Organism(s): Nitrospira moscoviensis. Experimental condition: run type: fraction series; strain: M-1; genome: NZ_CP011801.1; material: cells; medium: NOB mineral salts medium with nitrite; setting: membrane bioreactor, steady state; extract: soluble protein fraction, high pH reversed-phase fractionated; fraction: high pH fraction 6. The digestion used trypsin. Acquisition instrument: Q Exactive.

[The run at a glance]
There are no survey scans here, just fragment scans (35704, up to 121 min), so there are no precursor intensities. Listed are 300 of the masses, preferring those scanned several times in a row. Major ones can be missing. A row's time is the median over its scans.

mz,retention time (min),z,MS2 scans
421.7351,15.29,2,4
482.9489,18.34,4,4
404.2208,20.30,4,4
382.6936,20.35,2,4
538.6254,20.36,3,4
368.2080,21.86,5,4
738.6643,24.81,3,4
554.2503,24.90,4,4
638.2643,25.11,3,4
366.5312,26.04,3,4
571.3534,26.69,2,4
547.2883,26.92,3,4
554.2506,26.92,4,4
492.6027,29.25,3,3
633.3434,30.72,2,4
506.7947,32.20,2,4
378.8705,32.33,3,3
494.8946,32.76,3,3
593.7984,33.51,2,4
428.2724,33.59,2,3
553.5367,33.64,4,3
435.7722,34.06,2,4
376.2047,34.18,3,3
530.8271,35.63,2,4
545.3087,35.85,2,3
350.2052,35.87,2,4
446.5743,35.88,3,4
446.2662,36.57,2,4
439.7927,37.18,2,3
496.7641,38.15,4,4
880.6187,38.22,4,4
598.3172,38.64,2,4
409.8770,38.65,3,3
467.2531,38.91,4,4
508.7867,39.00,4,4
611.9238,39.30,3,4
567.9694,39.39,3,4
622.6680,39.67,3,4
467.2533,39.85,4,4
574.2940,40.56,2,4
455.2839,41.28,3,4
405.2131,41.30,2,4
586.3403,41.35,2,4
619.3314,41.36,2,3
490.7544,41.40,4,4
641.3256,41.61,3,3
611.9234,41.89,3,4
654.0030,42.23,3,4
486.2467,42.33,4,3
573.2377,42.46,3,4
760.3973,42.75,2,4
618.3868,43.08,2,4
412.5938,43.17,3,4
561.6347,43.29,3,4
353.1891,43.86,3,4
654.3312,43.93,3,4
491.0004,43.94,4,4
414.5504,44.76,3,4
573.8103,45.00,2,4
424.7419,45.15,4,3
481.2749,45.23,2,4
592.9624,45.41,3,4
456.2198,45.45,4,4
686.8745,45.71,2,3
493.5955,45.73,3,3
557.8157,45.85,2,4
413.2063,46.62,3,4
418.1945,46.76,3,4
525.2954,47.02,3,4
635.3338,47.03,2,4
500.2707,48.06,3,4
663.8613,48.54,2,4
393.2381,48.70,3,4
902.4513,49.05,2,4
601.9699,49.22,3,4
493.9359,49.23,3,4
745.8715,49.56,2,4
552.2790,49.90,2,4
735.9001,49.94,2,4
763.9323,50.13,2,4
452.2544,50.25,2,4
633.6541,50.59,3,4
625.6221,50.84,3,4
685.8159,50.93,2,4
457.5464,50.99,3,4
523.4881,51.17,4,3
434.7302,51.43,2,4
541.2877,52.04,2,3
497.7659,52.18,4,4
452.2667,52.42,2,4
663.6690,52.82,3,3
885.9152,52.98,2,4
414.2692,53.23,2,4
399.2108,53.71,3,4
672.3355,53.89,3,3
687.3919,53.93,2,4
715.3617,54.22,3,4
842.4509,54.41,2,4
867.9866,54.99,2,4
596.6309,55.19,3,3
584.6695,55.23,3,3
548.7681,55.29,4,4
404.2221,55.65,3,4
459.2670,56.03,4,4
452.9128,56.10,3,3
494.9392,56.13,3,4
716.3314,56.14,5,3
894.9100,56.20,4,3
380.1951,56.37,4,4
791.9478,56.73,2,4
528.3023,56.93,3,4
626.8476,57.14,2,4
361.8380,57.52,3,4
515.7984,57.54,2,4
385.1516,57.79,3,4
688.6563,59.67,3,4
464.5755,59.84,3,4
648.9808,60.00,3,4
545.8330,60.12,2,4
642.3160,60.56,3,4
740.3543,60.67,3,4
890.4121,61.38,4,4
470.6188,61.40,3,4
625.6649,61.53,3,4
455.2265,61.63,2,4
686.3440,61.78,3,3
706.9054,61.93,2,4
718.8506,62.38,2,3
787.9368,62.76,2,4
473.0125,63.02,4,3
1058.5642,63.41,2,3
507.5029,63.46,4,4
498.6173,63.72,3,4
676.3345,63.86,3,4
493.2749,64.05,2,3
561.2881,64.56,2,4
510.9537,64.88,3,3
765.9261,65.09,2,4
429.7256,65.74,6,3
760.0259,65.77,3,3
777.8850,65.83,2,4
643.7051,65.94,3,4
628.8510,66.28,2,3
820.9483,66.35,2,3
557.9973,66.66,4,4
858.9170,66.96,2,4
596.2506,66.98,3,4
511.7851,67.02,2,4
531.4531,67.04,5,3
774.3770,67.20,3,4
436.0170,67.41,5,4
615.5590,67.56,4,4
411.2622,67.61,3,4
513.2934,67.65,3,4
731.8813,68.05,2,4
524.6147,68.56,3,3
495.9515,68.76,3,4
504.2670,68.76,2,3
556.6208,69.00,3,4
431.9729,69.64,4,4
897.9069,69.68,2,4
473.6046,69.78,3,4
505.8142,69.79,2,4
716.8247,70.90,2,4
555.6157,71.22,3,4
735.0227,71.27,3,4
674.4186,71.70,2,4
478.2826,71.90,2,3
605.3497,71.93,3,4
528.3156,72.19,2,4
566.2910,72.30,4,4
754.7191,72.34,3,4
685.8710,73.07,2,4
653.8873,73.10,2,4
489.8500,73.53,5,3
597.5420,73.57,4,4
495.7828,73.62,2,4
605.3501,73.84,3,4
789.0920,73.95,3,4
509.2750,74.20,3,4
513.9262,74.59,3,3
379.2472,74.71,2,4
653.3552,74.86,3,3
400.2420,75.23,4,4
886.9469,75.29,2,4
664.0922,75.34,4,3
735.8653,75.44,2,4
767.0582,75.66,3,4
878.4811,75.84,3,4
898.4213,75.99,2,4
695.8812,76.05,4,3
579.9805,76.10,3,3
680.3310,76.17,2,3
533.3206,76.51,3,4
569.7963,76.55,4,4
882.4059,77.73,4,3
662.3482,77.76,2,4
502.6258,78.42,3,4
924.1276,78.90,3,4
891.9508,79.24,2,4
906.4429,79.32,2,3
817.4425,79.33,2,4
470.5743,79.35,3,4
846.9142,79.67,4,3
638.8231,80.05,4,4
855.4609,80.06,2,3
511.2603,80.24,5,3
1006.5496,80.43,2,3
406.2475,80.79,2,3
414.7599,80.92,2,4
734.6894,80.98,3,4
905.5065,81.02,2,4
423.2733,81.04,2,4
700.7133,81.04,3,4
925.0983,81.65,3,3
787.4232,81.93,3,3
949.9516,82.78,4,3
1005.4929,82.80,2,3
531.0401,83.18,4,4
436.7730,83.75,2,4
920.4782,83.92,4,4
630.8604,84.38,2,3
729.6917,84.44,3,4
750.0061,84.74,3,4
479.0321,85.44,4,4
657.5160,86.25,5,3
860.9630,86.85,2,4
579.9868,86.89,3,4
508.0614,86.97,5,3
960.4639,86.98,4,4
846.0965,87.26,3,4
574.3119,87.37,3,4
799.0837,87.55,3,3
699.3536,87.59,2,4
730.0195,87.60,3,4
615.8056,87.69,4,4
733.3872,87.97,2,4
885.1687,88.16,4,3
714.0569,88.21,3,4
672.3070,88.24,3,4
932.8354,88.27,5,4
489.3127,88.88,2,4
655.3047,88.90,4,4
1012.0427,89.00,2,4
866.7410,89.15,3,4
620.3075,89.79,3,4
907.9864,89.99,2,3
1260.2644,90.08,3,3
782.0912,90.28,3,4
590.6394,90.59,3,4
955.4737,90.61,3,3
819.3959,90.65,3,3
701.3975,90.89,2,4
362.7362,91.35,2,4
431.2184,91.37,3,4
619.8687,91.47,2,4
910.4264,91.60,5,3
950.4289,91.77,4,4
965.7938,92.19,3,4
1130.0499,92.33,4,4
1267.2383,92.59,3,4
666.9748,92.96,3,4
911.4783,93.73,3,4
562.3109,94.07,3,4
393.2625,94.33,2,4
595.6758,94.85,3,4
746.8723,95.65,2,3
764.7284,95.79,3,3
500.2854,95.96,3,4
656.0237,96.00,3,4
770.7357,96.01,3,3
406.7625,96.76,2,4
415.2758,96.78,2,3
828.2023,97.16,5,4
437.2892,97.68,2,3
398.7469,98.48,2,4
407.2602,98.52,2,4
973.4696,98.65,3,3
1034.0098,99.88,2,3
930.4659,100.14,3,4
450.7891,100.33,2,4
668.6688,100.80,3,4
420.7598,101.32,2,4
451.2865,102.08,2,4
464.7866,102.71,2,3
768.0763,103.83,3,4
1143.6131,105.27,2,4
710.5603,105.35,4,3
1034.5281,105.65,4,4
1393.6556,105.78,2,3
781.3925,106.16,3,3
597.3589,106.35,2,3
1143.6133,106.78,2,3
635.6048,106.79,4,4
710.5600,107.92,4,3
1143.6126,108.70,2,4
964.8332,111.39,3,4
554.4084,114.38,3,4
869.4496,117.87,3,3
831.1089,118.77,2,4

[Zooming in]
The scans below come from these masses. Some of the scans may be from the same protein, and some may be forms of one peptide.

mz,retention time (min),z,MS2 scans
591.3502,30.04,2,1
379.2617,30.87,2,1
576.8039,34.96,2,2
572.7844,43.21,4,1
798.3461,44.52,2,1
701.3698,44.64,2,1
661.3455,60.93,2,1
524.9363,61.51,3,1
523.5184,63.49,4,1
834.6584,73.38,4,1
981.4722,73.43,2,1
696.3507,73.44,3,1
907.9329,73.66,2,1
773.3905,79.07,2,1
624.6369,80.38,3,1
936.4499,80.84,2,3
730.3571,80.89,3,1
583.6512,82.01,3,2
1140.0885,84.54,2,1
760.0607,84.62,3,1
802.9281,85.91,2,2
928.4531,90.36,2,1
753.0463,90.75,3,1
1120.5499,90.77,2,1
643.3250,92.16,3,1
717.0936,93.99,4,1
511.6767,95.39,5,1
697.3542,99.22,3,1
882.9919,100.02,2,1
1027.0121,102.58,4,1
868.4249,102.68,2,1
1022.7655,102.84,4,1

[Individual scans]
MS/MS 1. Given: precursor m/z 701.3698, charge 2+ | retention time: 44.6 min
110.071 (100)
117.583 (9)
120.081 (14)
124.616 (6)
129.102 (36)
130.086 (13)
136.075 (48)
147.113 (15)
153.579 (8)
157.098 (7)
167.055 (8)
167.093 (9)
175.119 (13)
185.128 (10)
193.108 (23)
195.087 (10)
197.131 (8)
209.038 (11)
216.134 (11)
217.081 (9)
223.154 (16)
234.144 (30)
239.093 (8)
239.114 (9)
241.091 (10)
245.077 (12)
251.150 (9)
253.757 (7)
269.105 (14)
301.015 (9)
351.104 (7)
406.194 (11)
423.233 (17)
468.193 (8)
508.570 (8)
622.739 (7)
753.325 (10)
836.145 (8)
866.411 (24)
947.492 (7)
Assignment: IATHILAFEGDSK (confidence 99%)
Source protein: Energy-dependent translational throttle protein EttA (yjjK, A0A0K2GK24)
Fragment matches: 147.113 is y1 +K, 234.144 is y2 +S, 406.194 is y4 +GD, 185.128 is b2 +IA, 423.233 is b4 +TH, 129.102 is y1-H2O, 130.086 is y1-NH3, 216.134 is y2-H2O, 223.154 is int(HI-CO), 239.114 is int(TH), 251.150 is int(HI), 110.071 is Imm-H, 120.081 is Imm-F

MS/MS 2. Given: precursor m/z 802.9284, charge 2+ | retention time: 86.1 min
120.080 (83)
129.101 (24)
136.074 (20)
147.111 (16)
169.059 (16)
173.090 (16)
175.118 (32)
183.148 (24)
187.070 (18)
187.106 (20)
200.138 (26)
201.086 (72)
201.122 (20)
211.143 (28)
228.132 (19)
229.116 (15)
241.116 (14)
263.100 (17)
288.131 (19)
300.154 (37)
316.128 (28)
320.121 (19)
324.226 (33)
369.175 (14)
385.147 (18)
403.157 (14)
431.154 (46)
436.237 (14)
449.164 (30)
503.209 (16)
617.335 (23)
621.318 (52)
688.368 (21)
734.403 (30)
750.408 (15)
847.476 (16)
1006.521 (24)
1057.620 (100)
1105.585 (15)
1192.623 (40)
Assignment: EGFDVPLLIGGATTSK (confidence 99%)
Source protein: Methionine synthase (metH, A0A0K2GCU2)
Fragment matches: 147.111 is y1 +K, 436.237 is y4 +TTS, 621.318 is y7 +GGA, 734.403 is y8 +I, 847.476 is y9 +L, 1057.620 is y11 +PL, 187.070 is b2 +EG, 449.164 is b4 +FD, 129.101 is y1-H2O, 169.059 is b2-H2O, 316.128 is b3-H2O, 431.154 is b4-H2O, 173.090 is int(AT), 183.148 is int(PL-CO), 211.143 is int(PL), 228.132 is int(IGG), 263.100 is int(FD), 320.121 is int(GFD), 324.226 is int(PLL), 120.080 is Imm-F

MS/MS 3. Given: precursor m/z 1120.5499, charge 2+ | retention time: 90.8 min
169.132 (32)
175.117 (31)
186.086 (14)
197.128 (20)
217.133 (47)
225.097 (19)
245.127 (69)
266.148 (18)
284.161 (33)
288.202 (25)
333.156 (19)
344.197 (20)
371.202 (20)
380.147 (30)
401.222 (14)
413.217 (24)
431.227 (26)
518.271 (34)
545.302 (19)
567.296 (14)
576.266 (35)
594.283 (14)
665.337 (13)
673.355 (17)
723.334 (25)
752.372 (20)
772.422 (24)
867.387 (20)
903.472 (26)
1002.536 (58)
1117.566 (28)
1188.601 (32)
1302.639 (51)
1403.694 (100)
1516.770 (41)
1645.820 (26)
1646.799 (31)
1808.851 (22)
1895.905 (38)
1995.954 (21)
Assignment: FPVSYEITNADVMVQGAELR selected as M+1 (confidence 99%)
Source protein: Cytochrome c-type biogenesis protein H Ig-like domain-containing protein (NITMOv2_1744, A0A0K2GBB5)
Fragment matches: 175.117 is y1 +R, 288.202 is y2 +L, 545.302 is y5 +GAE, 673.355 is y6 +Q, 772.422 is y7 +V, 903.472 is y8 +M, 1002.536 is y9 +V, 1117.566 is y10 +D, 1188.601 is y11 +A, 1302.639 is y12 +N, 1403.694 is y13 +T, 1516.770 is y14 +I, 1645.820 is y15 +E, 1808.851 is y16 +Y, 1895.905 is y17 +S, 245.127 is b2 +FP, 344.197 is b3 +V, 431.227 is b4 +S, 594.283 is b5 +Y, 723.334 is b6 +E, 413.217 is b4-H2O, 217.133 is a2, 169.132 is int(PV-CO), 186.086 is int(NA), 197.128 is int(PV), 266.148 is int(PVS-H2O), 284.161 is int(PVS), 380.147 is int(SYE), 576.266 is int(PVSYE)

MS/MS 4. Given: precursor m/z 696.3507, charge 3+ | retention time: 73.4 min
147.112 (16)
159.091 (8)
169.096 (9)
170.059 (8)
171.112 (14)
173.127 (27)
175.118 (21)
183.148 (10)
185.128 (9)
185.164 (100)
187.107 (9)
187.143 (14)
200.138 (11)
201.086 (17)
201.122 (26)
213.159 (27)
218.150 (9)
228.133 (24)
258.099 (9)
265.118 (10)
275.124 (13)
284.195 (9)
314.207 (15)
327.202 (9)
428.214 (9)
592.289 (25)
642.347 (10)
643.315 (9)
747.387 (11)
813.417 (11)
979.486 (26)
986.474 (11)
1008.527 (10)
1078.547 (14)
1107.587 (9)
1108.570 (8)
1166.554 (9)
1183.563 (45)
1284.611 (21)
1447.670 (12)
Assignment: VIGGIAEYTPTGDFKEFSR (confidence 90%)
Source protein: Transcriptional regulator (Modular protein) (NITMOv2_0517, A0A0K2G7M7)
Fragment matches: 175.118 is y1 +R, 813.417 is y6, 1183.563 is y10, 592.289 is y10^2, 1284.611 is y11 +T, 1447.670 is y12 +Y, 213.159 is b2 +VI, 327.202 is b4 +GG, 1166.554 is y10-NH3, 185.164 is a2, 171.112 is int(IG), 185.128 is int(IA), 201.086 is int(AE), 228.133 is int(IGG), 265.118 is int(YT)

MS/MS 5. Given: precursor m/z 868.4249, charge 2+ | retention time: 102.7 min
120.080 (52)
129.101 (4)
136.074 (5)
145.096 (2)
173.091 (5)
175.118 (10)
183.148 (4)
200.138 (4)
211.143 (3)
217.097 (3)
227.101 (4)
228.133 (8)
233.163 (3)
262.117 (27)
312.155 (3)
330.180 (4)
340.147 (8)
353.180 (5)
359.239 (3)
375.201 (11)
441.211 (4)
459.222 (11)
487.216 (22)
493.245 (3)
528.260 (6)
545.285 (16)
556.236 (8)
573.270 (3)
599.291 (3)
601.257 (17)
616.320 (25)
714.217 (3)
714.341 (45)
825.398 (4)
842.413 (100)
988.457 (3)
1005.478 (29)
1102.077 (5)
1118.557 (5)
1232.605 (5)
Assignment: QDLFNLYPEAPLC[+57.0215]R (confidence 99%)
Source protein: Ferredoxin (NITMOv2_0694, A0A0K2G870)
Fragment matches: 175.118 is y1 +R, 545.285 is y4 +PLC[+57.0215], 616.320 is y5 +A, 842.413 is y7 +PE, 1005.478 is y8 +Y, 1118.557 is y9 +L, 1232.605 is y10 +N, 528.260 is y4-NH3, 599.291 is y5-NH3, 988.457 is y8-NH3, 340.147 is b3-NH3, 487.216 is b4-NH3, 601.257 is b5-NH3, 714.341 is b6-NH3, 183.148 is int(PL-CO), 200.138 is int(NL-CO), 211.143 is int(PL), 227.101 is int(PE), 228.133 is int(NL), 262.117 is int(FN), 375.201 is int(LFN), 120.080 is Imm-F, 136.074 is Imm-Y

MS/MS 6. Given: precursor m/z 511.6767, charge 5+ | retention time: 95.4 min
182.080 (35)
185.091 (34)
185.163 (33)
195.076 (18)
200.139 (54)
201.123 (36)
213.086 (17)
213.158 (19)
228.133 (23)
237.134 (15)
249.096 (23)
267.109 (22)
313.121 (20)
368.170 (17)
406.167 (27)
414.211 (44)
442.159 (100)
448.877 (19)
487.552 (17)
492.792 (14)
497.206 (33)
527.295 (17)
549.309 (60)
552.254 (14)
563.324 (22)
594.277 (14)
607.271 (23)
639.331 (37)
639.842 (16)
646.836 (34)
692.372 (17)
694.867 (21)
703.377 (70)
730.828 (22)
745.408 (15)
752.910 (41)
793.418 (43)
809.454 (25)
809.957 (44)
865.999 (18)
Assignment: ETDLEHVILVLNTIRGDRDFAK (confidence 90%)
Source protein: precorrin-2 dehydrogenase (NITMOv2_1745, A0A0K2GB39)
Fragment matches: 646.836 is y11^2, 703.377 is y12^2 +L, 752.910 is y13^2 +V, 809.454 is y14^2 +L, 865.999 is y15^2 +I, 692.372 is b18^3, 200.139 is y2-H2O, 201.123 is y2-NH3, 694.867 is y12-NH3^2, 213.086 is b2-H2O, 809.957 is y14^2 13C

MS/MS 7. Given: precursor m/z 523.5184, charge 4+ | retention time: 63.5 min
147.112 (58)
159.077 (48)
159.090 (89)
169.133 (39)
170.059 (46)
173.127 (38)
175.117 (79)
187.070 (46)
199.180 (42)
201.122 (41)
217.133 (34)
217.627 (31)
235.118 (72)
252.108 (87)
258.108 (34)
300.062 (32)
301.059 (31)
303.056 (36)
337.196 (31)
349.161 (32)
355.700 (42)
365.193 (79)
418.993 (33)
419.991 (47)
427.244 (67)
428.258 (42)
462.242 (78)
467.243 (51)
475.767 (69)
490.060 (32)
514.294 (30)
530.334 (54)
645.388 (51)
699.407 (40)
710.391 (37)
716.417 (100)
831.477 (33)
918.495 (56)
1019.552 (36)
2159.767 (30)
Assignment: GHGIPFQGNYTSWLEQKK selected as M+1 (confidence 90%)
Source protein: Energy-dependent translational throttle protein EttA (yjjK, A0A0K2GK24)
Fragment matches: 147.112 is y1 +K, 645.388 is y5, 831.477 is y6 +W, 918.495 is y7 +S, 1019.552 is y8 +T, 252.108 is b3 +GHG, 365.193 is b4 +I, 462.242 is b5 +P, 514.294 is y4-H2O, 337.196 is a4, 159.090 is Imm-W

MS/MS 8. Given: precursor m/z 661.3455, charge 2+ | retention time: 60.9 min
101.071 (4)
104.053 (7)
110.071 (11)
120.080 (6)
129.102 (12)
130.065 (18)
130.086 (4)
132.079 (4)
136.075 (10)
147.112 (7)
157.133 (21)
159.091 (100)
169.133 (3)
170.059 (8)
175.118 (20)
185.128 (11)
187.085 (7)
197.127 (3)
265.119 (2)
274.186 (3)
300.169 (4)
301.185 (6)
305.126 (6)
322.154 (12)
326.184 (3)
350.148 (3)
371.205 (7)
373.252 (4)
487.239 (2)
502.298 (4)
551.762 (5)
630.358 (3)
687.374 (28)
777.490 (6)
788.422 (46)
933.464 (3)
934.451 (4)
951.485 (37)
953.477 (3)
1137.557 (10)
Assignment: ALWYTGQEVVR (confidence 99%)
Source protein: Ferredoxin (NITMOv2_0694, A0A0K2G870)
Fragment matches: 175.118 is y1 +R, 274.186 is y2 +V, 373.252 is y3 +V, 502.298 is y4 +E, 630.358 is y5 +Q, 687.374 is y6 +G, 788.422 is y7 +T, 951.485 is y8 +Y, 1137.557 is y9 +W, 185.128 is b2 +AL, 371.205 is b3 +W, 933.464 is y8-H2O, 934.451 is y8-NH3, 157.133 is a2, 265.119 is int(YT), 300.169 is int(LW), 322.154 is int(WY-CO), 350.148 is int(WY), 101.071 is Imm-Q, 136.075 is Imm-Y, 159.091 is Imm-W

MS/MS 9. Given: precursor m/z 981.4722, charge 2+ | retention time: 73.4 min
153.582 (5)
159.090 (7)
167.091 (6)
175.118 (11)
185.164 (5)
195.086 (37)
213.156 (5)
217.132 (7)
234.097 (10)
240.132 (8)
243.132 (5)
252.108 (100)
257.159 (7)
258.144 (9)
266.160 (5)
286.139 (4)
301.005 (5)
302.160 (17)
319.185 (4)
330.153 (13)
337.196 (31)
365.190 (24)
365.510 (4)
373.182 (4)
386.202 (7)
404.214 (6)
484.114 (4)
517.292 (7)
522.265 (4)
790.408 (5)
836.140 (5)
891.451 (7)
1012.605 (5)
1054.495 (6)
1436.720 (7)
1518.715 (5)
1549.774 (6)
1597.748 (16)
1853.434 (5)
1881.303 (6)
Assignment: GHGIPFQGNYTSWLEQK (confidence 90%)
Source protein: Energy-dependent translational throttle protein EttA (yjjK, A0A0K2GK24)
Fragment matches: 404.214 is y3 +EQK, 517.292 is y4 +L, 790.408 is y6 +SW, 891.451 is y7 +T, 1597.748 is y13, 195.086 is b2 +GH, 252.108 is b3 +G, 365.190 is b4 +I, 257.159 is y2-H2O, 258.144 is y2-NH3, 386.202 is y3-H2O, 234.097 is b3-H2O, 167.091 is a2, 337.196 is a4, 243.132 is int(LE), 373.182 is int(PFQ), 159.090 is Imm-W

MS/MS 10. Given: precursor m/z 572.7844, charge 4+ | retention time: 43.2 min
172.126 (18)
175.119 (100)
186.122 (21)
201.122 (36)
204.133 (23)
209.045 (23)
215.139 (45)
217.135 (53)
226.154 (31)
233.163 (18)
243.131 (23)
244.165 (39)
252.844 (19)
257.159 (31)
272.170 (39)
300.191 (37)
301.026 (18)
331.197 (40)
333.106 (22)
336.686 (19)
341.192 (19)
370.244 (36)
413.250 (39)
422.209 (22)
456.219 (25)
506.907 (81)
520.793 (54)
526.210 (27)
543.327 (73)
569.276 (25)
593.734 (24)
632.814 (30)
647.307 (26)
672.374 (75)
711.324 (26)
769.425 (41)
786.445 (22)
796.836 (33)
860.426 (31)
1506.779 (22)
Assignment: RPSDFSGLHGTHEPPPPFPSK selected as M+1 (confidence 90%)
Source protein: Transcriptional regulator (Modular protein) (NITMOv2_0517, A0A0K2G7M7)
Fragment matches: 331.197 is y3 +PSK, 672.374 is y6 +PPF, 336.686 is y6^2, 769.425 is y7 +P, 341.192 is b3 +RPS, 456.219 is b4 +D, 860.426 is b8, 711.324 is b13^2, 506.907 is b14^3 +P, 569.276 is b11-H2O^2

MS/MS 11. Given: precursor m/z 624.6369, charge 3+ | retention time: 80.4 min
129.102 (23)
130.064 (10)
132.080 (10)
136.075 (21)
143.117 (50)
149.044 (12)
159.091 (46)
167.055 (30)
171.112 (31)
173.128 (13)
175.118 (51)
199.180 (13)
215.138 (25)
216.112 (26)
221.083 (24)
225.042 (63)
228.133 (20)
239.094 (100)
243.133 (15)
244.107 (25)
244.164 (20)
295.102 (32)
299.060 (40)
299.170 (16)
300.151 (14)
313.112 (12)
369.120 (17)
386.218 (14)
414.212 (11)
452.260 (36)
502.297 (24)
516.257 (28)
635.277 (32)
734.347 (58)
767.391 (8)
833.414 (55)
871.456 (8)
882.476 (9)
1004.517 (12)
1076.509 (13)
Assignment: TVSC[+57.0215]TYVGDFLIPPM[+15.9949]R (confidence 60%); another sequence or form (confidence 40%)
Source protein: Uncharacterized protein (NITMOv2_4189, A0A0K2GI85), if the peptide is right
Fragment matches: 175.118 is y1 +R, 516.257 is y4 +PPM[+15.9949], 1004.517 is y8, 452.260 is y4-CH4SO, 173.128 is a2, 136.075 is Imm-Y

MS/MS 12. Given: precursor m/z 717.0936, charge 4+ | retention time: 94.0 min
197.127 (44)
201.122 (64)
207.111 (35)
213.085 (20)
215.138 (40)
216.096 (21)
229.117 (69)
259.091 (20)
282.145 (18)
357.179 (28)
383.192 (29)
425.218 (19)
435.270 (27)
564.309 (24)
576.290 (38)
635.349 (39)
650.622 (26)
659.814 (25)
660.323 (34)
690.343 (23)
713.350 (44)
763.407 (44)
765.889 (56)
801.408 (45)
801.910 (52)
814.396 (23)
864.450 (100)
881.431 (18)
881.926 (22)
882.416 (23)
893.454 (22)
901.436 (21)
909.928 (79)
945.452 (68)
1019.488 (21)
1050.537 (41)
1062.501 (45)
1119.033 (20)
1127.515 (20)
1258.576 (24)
Assignment: ALEEGLESFAGC[+57.0215]AVISSHDRWFLDR (confidence 90%)
Source protein: Energy-dependent translational throttle protein EttA (yjjK, A0A0K2GK24)
Fragment matches: 659.814 is y10^2, 765.889 is y12^2 +VI, 801.408 is y13^2 +A, 881.431 is y14^2 +C[+57.0215], 909.928 is y15^2 +G, 945.452 is y16^2 +A, 1062.501 is y18^2 +SF, 801.910 is y13^2 13C, 881.926 is y14^2 13C

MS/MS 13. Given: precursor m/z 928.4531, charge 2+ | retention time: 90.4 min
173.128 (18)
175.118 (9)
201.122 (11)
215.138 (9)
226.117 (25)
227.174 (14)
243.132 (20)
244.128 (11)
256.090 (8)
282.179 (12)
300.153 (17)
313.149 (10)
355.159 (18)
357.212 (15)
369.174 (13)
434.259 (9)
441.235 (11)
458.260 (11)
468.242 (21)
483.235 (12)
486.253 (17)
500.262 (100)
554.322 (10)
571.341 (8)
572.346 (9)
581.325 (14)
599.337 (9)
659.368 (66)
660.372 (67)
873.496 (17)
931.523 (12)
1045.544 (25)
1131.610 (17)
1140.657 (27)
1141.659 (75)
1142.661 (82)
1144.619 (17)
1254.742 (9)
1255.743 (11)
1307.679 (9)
Assignment: TVSC[+57.0215]TYVGDFLIPPMR (confidence 90%)
Source protein: Uncharacterized protein (NITMOv2_4189, A0A0K2GI85)
Fragment matches: 175.118 is y1 +R, 500.262 is y4 +PPM, 873.496 is y7 +FLI, 1045.544 is y9 +GD, 1144.619 is y10 +V, 1307.679 is y11 +Y, 201.122 is b2 +TV, 483.235 is y4-NH3, 486.253 is y8-NH3^2, 173.128 is a2

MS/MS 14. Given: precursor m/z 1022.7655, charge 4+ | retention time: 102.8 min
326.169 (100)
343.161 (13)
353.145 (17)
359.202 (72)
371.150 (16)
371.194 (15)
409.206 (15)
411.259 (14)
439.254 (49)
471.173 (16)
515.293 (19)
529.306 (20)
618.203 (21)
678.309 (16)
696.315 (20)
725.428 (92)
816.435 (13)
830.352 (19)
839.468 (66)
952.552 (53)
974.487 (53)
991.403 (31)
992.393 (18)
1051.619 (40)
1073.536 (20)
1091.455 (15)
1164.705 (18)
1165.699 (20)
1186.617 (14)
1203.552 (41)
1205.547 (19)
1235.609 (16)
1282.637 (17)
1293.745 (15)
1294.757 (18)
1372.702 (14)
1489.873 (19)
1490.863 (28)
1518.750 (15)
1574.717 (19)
Assignment: LMIQEPDILLLDEPTNHLDAESVQWLEQHLQQYK selected as M+1 (confidence 60%); another sequence or form (confidence 40%)
Source protein: Energy-dependent translational throttle protein EttA (yjjK, A0A0K2GK24), if the peptide is right
Fragment matches: 816.435 is y6, 1073.536 is y8 +EQ, 1186.617 is y9 +L, 1372.702 is y10 +W, 1282.637 is y21^2, 974.487 is y24^3 +LDE, 1235.609 is b22-H2O^2

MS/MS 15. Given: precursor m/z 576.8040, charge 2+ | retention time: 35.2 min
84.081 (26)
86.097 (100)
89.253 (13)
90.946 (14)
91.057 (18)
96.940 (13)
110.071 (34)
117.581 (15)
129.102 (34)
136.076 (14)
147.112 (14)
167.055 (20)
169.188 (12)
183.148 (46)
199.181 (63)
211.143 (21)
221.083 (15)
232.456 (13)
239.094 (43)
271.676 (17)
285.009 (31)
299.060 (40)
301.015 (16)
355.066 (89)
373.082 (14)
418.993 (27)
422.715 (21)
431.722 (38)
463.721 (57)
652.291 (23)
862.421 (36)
Assignment: KYQELMNVK (confidence 30%); another sequence or form (confidence 70%)
Fragment matches: 147.112 is y1 +K, 129.102 is y1-H2O, 422.715 is y7-NH3^2, 84.081 is Imm-K-NH3, 86.097 is Imm-L/I, 136.076 is Imm-Y

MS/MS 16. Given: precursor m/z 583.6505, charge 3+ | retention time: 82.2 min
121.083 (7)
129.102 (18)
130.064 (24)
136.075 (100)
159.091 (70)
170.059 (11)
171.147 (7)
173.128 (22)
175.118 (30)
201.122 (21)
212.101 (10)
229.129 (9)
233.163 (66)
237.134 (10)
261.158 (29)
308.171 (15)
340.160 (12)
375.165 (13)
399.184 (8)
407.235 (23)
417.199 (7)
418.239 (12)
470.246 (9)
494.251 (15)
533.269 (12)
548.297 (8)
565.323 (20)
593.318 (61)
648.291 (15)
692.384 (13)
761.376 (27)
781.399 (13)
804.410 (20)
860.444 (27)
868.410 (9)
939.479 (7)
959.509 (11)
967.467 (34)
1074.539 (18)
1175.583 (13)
Assignment: LFISLTDVVIN[+0.9840]DKDR (confidence 99%)
Source protein: Uncharacterized protein (NITMOv2_4189, A0A0K2GI85)
Fragment matches: 175.118 is y1 +R, 418.239 is y3 +KD, 533.269 is y4 +D, 648.291 is y5 +N[+0.9840], 761.376 is y6 +I, 860.444 is y7 +V, 959.509 is y8 +V, 1074.539 is y9 +D, 1175.583 is y10 +T, 261.158 is b2 +LF, 233.163 is a2, 417.199 is int(SLTD)

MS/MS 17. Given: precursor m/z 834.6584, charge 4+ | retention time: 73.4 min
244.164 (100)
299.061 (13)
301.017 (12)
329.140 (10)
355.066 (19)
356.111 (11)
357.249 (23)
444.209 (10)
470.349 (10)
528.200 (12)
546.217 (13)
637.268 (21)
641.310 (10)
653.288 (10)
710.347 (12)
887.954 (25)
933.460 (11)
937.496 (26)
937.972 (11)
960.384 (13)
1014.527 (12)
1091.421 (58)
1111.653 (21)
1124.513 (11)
Assignment: MAMGHYLDGDVTAVVGTHTHVQTADEQILPK selected as M+1 (confidence 60%); another sequence or form (confidence 40%)
Source protein: Metallophosphoesterase (NITMOv2_4169, A0A0K2GI66), if the peptide is right
Fragment matches: 244.164 is y2 +PK, 357.249 is y3 +L, 1014.527 is y9, 887.954 is y16^2, 937.496 is y17^2 +V, 528.200 is b5, 1091.421 is b10, 546.217 is b10^2, 637.268 is b12-H2O^2

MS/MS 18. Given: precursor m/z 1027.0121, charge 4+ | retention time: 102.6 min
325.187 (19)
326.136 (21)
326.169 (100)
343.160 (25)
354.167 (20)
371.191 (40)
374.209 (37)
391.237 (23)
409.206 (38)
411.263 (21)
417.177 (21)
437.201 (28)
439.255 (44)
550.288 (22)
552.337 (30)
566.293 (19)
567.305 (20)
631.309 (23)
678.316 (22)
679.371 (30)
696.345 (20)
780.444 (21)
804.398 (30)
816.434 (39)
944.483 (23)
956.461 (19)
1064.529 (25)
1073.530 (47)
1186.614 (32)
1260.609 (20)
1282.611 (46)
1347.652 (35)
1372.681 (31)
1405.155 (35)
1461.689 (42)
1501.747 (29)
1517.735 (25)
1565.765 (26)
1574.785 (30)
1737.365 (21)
Assignment: LM[+15.9949]IQEPDILLLDEPTNHLDAESVQWLEQHLQQYK selected as M+2 (confidence 65%); LM[+15.9949]IQEPDILLLDEPTNHLDAESVQ[+0.9840]WLEQHLQQYK selected as M+1 (confidence 15%); LM[+15.9949]IQEPDILLLDEPTN[+0.9840]HLDAESVQWLEQHLQQYK selected as M+1 (confidence 10%)
The 1 Da shift has two readings: isotope or deamidation.
Source protein: Energy-dependent translational throttle protein EttA (yjjK, A0A0K2GK24)
Fragment matches, taking the likeliest candidate: 566.293 is y4, 679.371 is y5 +L, 816.434 is y6 +H, 944.483 is y7 +Q, 1073.530 is y8 +E, 1186.614 is y9 +L, 1372.681 is y10 +W, 1282.611 is y21^2, 1517.735 is y25^2, 374.209 is b3 +LM[+15.9949]I, 631.309 is b5 +QE, 956.461 is b8 +PDI, 1565.765 is y26-NH3^2, 567.305 is b5-CH4SO, 326.169 is int(PDI), 371.191 is int(IQE), 439.255 is int(PDIL), 552.337 is int(PDILL), 678.316 is int(PTNHLD)

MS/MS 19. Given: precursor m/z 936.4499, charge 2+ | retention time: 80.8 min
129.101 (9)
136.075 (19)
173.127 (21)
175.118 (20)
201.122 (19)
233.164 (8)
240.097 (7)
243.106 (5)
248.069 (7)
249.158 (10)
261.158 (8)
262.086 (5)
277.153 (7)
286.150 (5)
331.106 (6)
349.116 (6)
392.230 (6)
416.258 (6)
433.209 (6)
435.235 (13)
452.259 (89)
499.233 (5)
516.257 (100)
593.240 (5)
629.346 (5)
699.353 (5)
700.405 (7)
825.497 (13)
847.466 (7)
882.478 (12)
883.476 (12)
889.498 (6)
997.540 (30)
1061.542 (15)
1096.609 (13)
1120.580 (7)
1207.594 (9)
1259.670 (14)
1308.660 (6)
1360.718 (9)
Against scan 13, this peptide measures about 15.99 Da heavier. Shared peaks include that scan's b2 and y1. Moved by the same mass: that scan's y4 to 516.257, y7 to 889.498, y9 to 1061.542.
Assignment: TVSC[+57.0215]TYVGDFLIPPM[+15.9949]R (confidence 90%)
Source protein: Uncharacterized protein (NITMOv2_4189, A0A0K2GI85)
Fragment matches: 175.118 is y1 +R, 516.257 is y4 +PPM[+15.9949], 629.346 is y5 +I, 889.498 is y7 +FL, 1061.542 is y9 +GD, 201.122 is b2 +TV, 452.259 is y4-CH4SO, 499.233 is y4-NH3, 825.497 is y7-CH4SO, 997.540 is y9-CH4SO, 1096.609 is y10-CH4SO, 1259.670 is y11-CH4SO, 1360.718 is y12-CH4SO, 173.127 is a2, 331.106 is int(SC[+57.0215]T-H2O), 349.116 is int(SC[+57.0215]T), 433.209 is int(GDFL), 136.075 is Imm-Y

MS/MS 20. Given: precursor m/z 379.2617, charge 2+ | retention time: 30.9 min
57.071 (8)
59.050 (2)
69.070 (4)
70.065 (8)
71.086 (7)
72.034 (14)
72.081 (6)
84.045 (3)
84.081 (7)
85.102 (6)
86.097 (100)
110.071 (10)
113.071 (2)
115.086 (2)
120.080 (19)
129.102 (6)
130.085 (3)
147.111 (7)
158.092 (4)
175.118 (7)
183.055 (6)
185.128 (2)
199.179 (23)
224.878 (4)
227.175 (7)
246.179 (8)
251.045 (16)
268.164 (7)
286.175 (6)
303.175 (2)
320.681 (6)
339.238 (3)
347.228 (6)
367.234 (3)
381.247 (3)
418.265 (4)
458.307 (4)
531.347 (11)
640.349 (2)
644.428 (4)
Assignment: ILLATVK (confidence 95%)
Source protein: Methionine synthase (metH, A0A0K2GCU2)
Fragment matches: 147.111 is y1 +K, 246.179 is y2 +V, 347.228 is y3 +T, 418.265 is y4 +A, 531.347 is y5 +L, 644.428 is y6 +L, 227.175 is b2 +IL, 129.102 is y1-H2O, 130.085 is y1-NH3, 199.179 is a2, 185.128 is int(LA), 268.164 is int(LAT-H2O), 286.175 is int(LAT), 72.081 is Imm-V, 84.081 is Imm-K-NH3, 86.097 is Imm-L/I

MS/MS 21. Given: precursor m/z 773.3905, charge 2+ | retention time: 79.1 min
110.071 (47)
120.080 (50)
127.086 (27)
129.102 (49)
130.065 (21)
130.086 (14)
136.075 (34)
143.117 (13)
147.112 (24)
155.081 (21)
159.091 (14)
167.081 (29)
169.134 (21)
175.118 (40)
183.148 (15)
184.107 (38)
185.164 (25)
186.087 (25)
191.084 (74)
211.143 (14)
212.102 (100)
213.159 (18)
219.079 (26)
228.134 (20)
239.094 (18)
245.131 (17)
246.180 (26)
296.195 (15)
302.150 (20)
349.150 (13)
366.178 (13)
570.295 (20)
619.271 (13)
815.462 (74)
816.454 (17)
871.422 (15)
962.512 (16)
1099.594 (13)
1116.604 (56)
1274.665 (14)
Assignment: M[+15.9949]APNPGFPLMLDVK (confidence 90%)
Source protein: precorrin-2 dehydrogenase (NITMOv2_1745, A0A0K2GB39)
Fragment matches: 147.112 is y1 +K, 246.180 is y2 +V, 815.462 is y7, 1116.604 is y10 +PGF, 219.079 is b2 +M[+15.9949]A, 129.102 is y1-H2O, 130.086 is y1-NH3, 155.081 is b2-CH4SO, 366.178 is b4-CH4SO, 191.084 is a2, 302.150 is int(PGF), 570.295 is int(PLMLD), 120.080 is Imm-F

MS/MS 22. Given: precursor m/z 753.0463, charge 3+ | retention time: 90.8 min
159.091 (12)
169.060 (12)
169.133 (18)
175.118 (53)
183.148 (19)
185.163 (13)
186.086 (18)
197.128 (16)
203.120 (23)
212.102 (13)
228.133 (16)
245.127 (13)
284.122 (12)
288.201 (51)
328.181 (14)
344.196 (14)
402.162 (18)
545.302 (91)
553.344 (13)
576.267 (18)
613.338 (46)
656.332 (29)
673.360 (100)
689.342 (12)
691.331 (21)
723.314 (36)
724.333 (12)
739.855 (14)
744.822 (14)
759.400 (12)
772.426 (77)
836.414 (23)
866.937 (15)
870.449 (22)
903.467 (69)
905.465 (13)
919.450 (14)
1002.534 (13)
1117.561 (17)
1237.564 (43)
Assignment: FPVSYEITNADVM[+15.9949]VQGAELR selected as M+2 (confidence 85%); another sequence or form (confidence 15%)
Source protein: Cytochrome c-type biogenesis protein H Ig-like domain-containing protein (NITMOv2_1744, A0A0K2GBB5)
Fragment matches: 175.118 is y1 +R, 288.201 is y2 +L, 545.302 is y5 +GAE, 673.360 is y6 +Q, 772.426 is y7 +V, 245.127 is b2 +FP, 344.196 is b3 +V, 836.414 is b7, 1237.564 is b11, 656.332 is y6-NH3, 328.181 is y6-H2O^2, 169.133 is int(PV-CO), 186.086 is int(NA), 197.128 is int(PV), 228.133 is int(VQ), 402.162 is int(TNAD), 576.267 is int(PVSYE), 689.342 is int(PVSYEI)

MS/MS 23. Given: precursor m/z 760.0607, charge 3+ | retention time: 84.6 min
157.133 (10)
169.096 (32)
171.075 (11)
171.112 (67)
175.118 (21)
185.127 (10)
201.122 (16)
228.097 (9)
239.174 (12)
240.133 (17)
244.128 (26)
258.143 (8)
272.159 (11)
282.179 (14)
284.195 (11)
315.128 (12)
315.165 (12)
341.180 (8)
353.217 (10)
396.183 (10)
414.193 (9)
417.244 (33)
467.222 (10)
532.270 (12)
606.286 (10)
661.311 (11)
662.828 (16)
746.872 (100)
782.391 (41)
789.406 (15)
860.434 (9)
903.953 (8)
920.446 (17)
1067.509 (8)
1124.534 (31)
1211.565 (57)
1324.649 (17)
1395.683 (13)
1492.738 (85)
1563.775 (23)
Assignment: VAISTSGVAPALSGFMKEDLER (confidence 99%)
Source protein: precorrin-2 dehydrogenase (NITMOv2_1745, A0A0K2GB39)
Fragment matches: 175.118 is y1 +R, 417.244 is y3 +LE, 532.270 is y4 +D, 661.311 is y5 +E, 789.406 is y6 +K, 920.446 is y7 +M, 1067.509 is y8 +F, 1124.534 is y9 +G, 1211.565 is y10 +S, 606.286 is y10^2, 1324.649 is y11 +L, 662.828 is y11^2, 1395.683 is y12 +A, 1492.738 is y13 +P, 746.872 is y13^2, 1563.775 is y14 +A, 782.391 is y14^2, 860.434 is y16^2 +GV, 903.953 is y17^2 +S, 171.112 is b2 +VA, 284.195 is b3 +I, 353.217 is b4-H2O, 157.133 is int(AI-CO), 169.096 is int(AP), 185.127 is int(AI), 201.122 is int(IS), 240.133 is int(APA), 244.128 is int(SGV), 258.143 is int(KE), 272.159 is int(AIS), 282.179 is int(PAL), 315.165 is int(SGVA)

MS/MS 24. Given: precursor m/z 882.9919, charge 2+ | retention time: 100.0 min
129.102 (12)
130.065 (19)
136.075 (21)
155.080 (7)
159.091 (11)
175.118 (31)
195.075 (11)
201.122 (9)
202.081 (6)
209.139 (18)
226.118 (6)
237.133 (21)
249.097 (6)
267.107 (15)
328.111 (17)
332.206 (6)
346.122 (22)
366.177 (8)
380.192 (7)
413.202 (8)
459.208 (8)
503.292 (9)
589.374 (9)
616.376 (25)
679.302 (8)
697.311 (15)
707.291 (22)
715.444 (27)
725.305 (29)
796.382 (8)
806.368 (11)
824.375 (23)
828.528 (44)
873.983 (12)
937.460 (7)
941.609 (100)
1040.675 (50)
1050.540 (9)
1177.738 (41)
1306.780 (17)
Assignment: ETDLEHVILVLNTIR (confidence 99%)
Source protein: precorrin-2 dehydrogenase (NITMOv2_1745, A0A0K2GB39)
Fragment matches: 175.118 is y1 +R, 503.292 is y4 +NTI, 616.376 is y5 +L, 715.444 is y6 +V, 828.528 is y7 +L, 941.609 is y8 +I, 1040.675 is y9 +V, 1177.738 is y10 +H, 589.374 is y10^2, 1306.780 is y11 +E, 346.122 is b3 +ETD, 459.208 is b4 +L, 725.305 is b6 +EH, 824.375 is b7 +V, 937.460 is b8 +I, 1050.540 is b9 +L, 328.111 is b3-H2O, 707.291 is b6-H2O, 806.368 is b7-H2O, 697.311 is a6, 796.382 is a7, 873.983 is precursor-H2O^2, 209.139 is int(HV-CO), 237.133 is int(HV), 249.097 is int(EH-H2O), 267.107 is int(EH), 366.177 is int(EHV), 380.192 is int(LEH)

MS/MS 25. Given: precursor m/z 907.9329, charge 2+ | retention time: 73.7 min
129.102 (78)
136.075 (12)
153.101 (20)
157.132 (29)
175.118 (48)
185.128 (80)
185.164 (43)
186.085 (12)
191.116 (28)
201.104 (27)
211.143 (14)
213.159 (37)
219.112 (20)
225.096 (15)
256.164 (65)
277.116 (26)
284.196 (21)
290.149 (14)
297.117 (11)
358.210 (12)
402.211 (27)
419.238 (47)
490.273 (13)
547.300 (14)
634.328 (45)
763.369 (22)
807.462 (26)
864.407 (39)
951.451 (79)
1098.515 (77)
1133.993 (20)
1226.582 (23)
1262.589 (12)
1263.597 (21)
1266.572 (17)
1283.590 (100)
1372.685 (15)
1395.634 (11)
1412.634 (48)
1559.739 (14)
Assignment: LAAFEGQFSTESGAPFR (confidence 99%)
Source protein: Cytochrome bd oxidase, subunit I (NITMOv2_2988, A0A0K2GEL5)
Fragment matches: 175.118 is y1 +R, 419.238 is y3 +PF, 490.273 is y4 +A, 547.300 is y5 +G, 634.328 is y6 +S, 763.369 is y7 +E, 864.407 is y8 +T, 1098.515 is y10 +FS, 1226.582 is y11 +Q, 1283.590 is y12 +G, 1412.634 is y13 +E, 185.128 is b2 +LA, 256.164 is b3 +A, 951.451 is b9, 402.211 is y3-NH3, 1266.572 is y12-NH3, 157.132 is a2, 186.085 is int(GQ), 191.116 is int(AF-CO), 219.112 is int(AF), 277.116 is int(FE), 290.149 is int(AAF)

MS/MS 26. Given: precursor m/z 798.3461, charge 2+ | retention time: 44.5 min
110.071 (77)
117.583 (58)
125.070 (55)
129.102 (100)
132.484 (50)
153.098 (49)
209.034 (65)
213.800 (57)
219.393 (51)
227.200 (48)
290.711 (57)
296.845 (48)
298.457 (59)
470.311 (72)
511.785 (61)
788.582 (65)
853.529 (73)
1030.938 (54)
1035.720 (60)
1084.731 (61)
Assignment: no peptide assigned

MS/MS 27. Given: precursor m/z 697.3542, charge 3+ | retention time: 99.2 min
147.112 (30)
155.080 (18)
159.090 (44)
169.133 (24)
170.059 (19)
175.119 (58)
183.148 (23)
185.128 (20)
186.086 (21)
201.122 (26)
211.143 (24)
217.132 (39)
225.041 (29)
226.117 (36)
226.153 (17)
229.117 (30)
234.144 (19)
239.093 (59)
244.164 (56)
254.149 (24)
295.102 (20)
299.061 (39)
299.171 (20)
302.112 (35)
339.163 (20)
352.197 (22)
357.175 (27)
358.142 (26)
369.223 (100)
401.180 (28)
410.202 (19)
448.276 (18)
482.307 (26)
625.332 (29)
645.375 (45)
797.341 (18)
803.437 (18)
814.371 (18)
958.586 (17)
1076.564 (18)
Assignment: not identified

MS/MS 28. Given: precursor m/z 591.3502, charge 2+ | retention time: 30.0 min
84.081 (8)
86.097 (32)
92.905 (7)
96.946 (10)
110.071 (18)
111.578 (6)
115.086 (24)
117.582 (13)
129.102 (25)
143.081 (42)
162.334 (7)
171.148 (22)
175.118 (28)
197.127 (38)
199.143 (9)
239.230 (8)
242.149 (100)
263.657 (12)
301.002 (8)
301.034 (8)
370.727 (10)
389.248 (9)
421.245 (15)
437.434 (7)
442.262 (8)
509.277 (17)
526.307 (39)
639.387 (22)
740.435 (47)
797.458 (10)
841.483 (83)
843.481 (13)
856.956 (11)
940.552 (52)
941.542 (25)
Assignment: AAVVTTIHTLR (confidence 99%)
Source protein: Methionine synthase (metH, A0A0K2GCU2)
Fragment matches: 175.118 is y1 +R, 389.248 is y3 +TL, 526.307 is y4 +H, 639.387 is y5 +I, 740.435 is y6 +T, 841.483 is y7 +T, 421.245 is y7^2, 940.552 is y8 +V, 143.081 is b2 +AA, 242.149 is b3 +V, 442.262 is b5 +VT, 509.277 is y4-NH3, 115.086 is a2, 171.148 is int(VV-CO), 199.143 is int(VV), 86.097 is Imm-L/I, 110.071 is Imm-H

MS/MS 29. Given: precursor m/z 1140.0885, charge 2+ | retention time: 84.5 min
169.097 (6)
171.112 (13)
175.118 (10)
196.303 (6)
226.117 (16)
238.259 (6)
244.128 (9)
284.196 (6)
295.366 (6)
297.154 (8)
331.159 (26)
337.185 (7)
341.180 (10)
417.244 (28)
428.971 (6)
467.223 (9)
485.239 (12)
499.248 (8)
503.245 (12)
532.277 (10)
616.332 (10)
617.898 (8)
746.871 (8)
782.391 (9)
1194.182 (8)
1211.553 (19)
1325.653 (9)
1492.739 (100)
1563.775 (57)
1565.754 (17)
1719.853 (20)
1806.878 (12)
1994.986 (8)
Assignment: VAISTSGVAPALSGFMKEDLER selected as M+1 (confidence 99%)
Source protein: precorrin-2 dehydrogenase (NITMOv2_1745, A0A0K2GB39)
Fragment matches: 175.118 is y1 +R, 417.244 is y3 +LE, 1211.553 is y10, 1492.739 is y13 +PAL, 746.871 is y13^2, 1563.775 is y14 +A, 782.391 is y14^2, 1719.853 is y16 +GV, 1806.878 is y17 +S, 1994.986 is y19 +ST, 171.112 is b2 +VA, 284.196 is b3 +I, 616.332 is b7, 169.097 is int(AP), 226.117 is int(SGV-H2O), 244.128 is int(SGV)

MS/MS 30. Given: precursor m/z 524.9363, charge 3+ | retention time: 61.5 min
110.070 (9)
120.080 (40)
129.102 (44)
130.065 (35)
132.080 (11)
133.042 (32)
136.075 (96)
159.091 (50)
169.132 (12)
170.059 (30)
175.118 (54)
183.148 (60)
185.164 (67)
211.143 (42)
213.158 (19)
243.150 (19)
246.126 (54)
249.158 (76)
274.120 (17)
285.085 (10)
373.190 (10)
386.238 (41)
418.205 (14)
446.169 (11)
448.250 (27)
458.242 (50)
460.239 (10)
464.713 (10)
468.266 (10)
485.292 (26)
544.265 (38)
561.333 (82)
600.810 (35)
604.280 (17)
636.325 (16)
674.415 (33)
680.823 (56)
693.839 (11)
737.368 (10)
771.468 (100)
Assignment: VLC[+57.0215]IGDIMGEPGRR (confidence 99%)
Source protein: Metallophosphoesterase (NITMOv2_4169, A0A0K2GI66)
Fragment matches: 175.118 is y1 +R, 485.292 is y4 +PGR, 243.150 is y4^2, 458.242 is y8^2, 544.265 is y10^2 +GD, 600.810 is y11^2 +I, 680.823 is y12^2 +C[+57.0215], 737.368 is y13^2 +L, 213.158 is b2 +VL, 373.190 is b3 +C[+57.0215], 468.266 is b4-H2O, 185.164 is a2, 446.169 is int(C[+57.0215]IGD), 133.042 is Imm-C(cam)

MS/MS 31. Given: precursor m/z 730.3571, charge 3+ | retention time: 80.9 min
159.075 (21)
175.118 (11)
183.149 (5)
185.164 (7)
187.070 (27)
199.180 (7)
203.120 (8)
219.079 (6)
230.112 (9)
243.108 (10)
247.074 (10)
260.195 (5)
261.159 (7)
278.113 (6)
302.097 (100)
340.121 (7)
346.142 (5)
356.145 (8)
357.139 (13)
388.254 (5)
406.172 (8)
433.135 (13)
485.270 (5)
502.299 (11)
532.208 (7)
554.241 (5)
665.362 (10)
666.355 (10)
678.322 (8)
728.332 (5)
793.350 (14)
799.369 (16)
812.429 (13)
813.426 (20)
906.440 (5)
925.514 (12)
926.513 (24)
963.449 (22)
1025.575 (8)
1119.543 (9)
Assignment: SDHIGAFAVTAGVGLDELC[+57.0215]TR (confidence 90%)
Source protein: Methionine synthase (metH, A0A0K2GCU2)
Fragment matches: 175.118 is y1 +R, 678.322 is y5, 793.350 is y6 +D, 906.440 is y7 +L, 963.449 is y8 +G, 1119.543 is y10 +GV, 340.121 is b3 +SDH, 728.332 is b7, 799.369 is b8 +A
Another precursor seems to contribute: DADMVIFYNQIK, 2+, precursor 728.86. Ions: 187.070 is b2, 260.195 is y2, 302.097 is b3, 388.254 is y3, 433.135 is b4, 502.299 is y4, 532.208 is b5, 665.362 is y5, 812.429 is y6, 925.514 is y7

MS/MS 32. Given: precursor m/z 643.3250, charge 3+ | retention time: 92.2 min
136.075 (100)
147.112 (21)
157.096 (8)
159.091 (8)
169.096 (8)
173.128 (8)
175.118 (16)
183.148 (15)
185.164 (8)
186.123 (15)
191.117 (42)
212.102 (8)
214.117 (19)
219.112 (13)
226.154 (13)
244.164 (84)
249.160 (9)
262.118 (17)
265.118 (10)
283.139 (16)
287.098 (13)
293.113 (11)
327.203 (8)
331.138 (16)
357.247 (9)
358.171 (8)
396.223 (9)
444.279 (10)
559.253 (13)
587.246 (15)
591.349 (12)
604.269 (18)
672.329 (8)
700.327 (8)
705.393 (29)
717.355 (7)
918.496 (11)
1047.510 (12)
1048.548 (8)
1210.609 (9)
Assignment: AFGDNVLYENVNFSLPK selected as M+1 (confidence 99%)
Source protein: Energy-dependent translational throttle protein EttA (yjjK, A0A0K2GK24)
Fragment matches: 147.112 is y1 +K, 244.164 is y2 +P, 357.247 is y3 +L, 444.279 is y4 +S, 591.349 is y5 +F, 705.393 is y6 +N, 918.496 is y8 +NV, 1210.609 is y10 +YE, 219.112 is b2 +AF, 604.269 is b6, 717.355 is b7 +L, 226.154 is y2-H2O, 587.246 is b6-NH3, 700.327 is b7-NH3, 191.117 is a2, 186.123 is int(NV-CO), 214.117 is int(NV), 262.118 is int(NF), 265.118 is int(YE-CO), 287.098 is int(GDN), 293.113 is int(YE), 327.203 is int(NVL), 136.075 is Imm-Y

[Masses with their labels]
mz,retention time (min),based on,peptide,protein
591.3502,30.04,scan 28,AAVVTTIHTLR,metH
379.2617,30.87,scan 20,ILLATVK,metH
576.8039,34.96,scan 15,KYQELMNVK (only a guess),-
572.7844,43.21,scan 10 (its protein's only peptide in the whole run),RPSDFSGLHGTHEPPPPFPSK selected as M+1,Transcriptional regulator (Modular protein) (A0A0K2G7M7) (rests on one peptide)
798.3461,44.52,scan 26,unknown,-
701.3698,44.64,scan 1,IATHILAFEGDSK,yjjK
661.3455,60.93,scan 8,ALWYTGQEVVR,Ferredoxin (A0A0K2G870)
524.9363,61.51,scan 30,VLC[+57.0215]IGDIMGEPGRR,Metallophosphoesterase (A0A0K2GI66)
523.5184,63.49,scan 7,GHGIPFQGNYTSWLEQKK selected as M+1,yjjK
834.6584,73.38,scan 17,MAMGHYLDGDVTAVVGTHTHVQTADEQILPK selected as M+1 (uncertain),"Metallophosphoesterase (A0A0K2GI66), if the peptide is right"
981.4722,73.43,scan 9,GHGIPFQGNYTSWLEQK,yjjK
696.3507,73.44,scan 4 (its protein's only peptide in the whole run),VIGGIAEYTPTGDFKEFSR,Transcriptional regulator (Modular protein) (A0A0K2G7M7) (rests on one peptide)
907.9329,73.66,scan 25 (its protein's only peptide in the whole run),LAAFEGQFSTESGAPFR,"Cytochrome bd oxidase, subunit I (A0A0K2GEL5) (rests on one peptide)"
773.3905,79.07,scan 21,M[+15.9949]APNPGFPLMLDVK,precorrin-2 dehydrogenase (A0A0K2GB39)
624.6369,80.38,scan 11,TVSC[+57.0215]TYVGDFLIPPM[+15.9949]R (uncertain),"Uncharacterized protein (A0A0K2GI85), if the peptide is right"
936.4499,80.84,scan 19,TVSC[+57.0215]TYVGDFLIPPM[+15.9949]R,Uncharacterized protein (A0A0K2GI85)
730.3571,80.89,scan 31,SDHIGAFAVTAGVGLDELC[+57.0215]TR,metH
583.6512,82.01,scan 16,LFISLTDVVIN[+0.9840]DKDR,Uncharacterized protein (A0A0K2GI85)
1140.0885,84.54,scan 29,VAISTSGVAPALSGFMKEDLER selected as M+1,precorrin-2 dehydrogenase (A0A0K2GB39)
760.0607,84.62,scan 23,VAISTSGVAPALSGFMKEDLER,precorrin-2 dehydrogenase (A0A0K2GB39)
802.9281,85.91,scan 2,EGFDVPLLIGGATTSK,metH
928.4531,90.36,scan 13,TVSC[+57.0215]TYVGDFLIPPMR,Uncharacterized protein (A0A0K2GI85)
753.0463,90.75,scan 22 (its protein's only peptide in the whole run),FPVSYEITNADVM[+15.9949]VQGAELR selected as M+2,Cytochrome c-type biogenesis protein H Ig-like domain-containing protein (A0A0K2GBB5) (rests on one peptide)
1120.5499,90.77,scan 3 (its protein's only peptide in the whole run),FPVSYEITNADVMVQGAELR selected as M+1,Cytochrome c-type biogenesis protein H Ig-like domain-containing protein (A0A0K2GBB5) (rests on one peptide)
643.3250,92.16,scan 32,AFGDNVLYENVNFSLPK selected as M+1,yjjK
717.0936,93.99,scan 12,ALEEGLESFAGC[+57.0215]AVISSHDRWFLDR,yjjK
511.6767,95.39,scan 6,ETDLEHVILVLNTIRGDRDFAK,precorrin-2 dehydrogenase (A0A0K2GB39)
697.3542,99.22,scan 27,unknown,-
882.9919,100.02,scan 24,ETDLEHVILVLNTIR,precorrin-2 dehydrogenase (A0A0K2GB39)
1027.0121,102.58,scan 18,LM[+15.9949]IQEPDILLLDEPTNHLDAESVQWLEQHLQQYK selected as M+2 (uncertain),yjjK
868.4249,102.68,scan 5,QDLFNLYPEAPLC[+57.0215]R,Ferredoxin (A0A0K2G870)
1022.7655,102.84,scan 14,LMIQEPDILLLDEPTNHLDAESVQWLEQHLQQYK selected as M+1 (uncertain),"yjjK, if the peptide is right"

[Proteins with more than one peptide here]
- Scans 1, 7, 9, 12, 18 and 32: 6 peptides of Energy-dependent translational throttle protein EttA (yjjK, A0A0K2GK24). These scans cover residues 181-214, 240-257, 337-353 and 486-523 of its 560 residues. Scan 14 may belong here too.
- Scans 2, 20, 28 and 31: 4 peptides of Methionine synthase (metH, A0A0K2GCU2). These scans cover residues 753-759, 828-843, 1024-1034 and 1060-1080 of its 1232 residues.
- Scans 4 and 10: 2 peptides of Transcriptional regulator (Modular protein) (NITMOv2_0517, A0A0K2G7M7). These scans cover residues 54-74 and 119-137 of its 324 residues.
- Scans 5 and 8: 2 peptides of Ferredoxin (NITMOv2_0694, A0A0K2G870). These scans cover residues 41-51 and 114-127 of its 237 residues.
- Scans 6, 21, 23, 24 and 29: 4 peptides of precorrin-2 dehydrogenase (NITMOv2_1745, A0A0K2GB39). These scans cover residues 1-14, 70-91 and 128-149 of its 217 residues.
- Scans 13, 16 and 19: 2 peptides of Uncharacterized protein (NITMOv2_4189, A0A0K2GI85). These scans cover residues 14-29 and 42-56 of its 73 residues. Scan 11 may belong here too.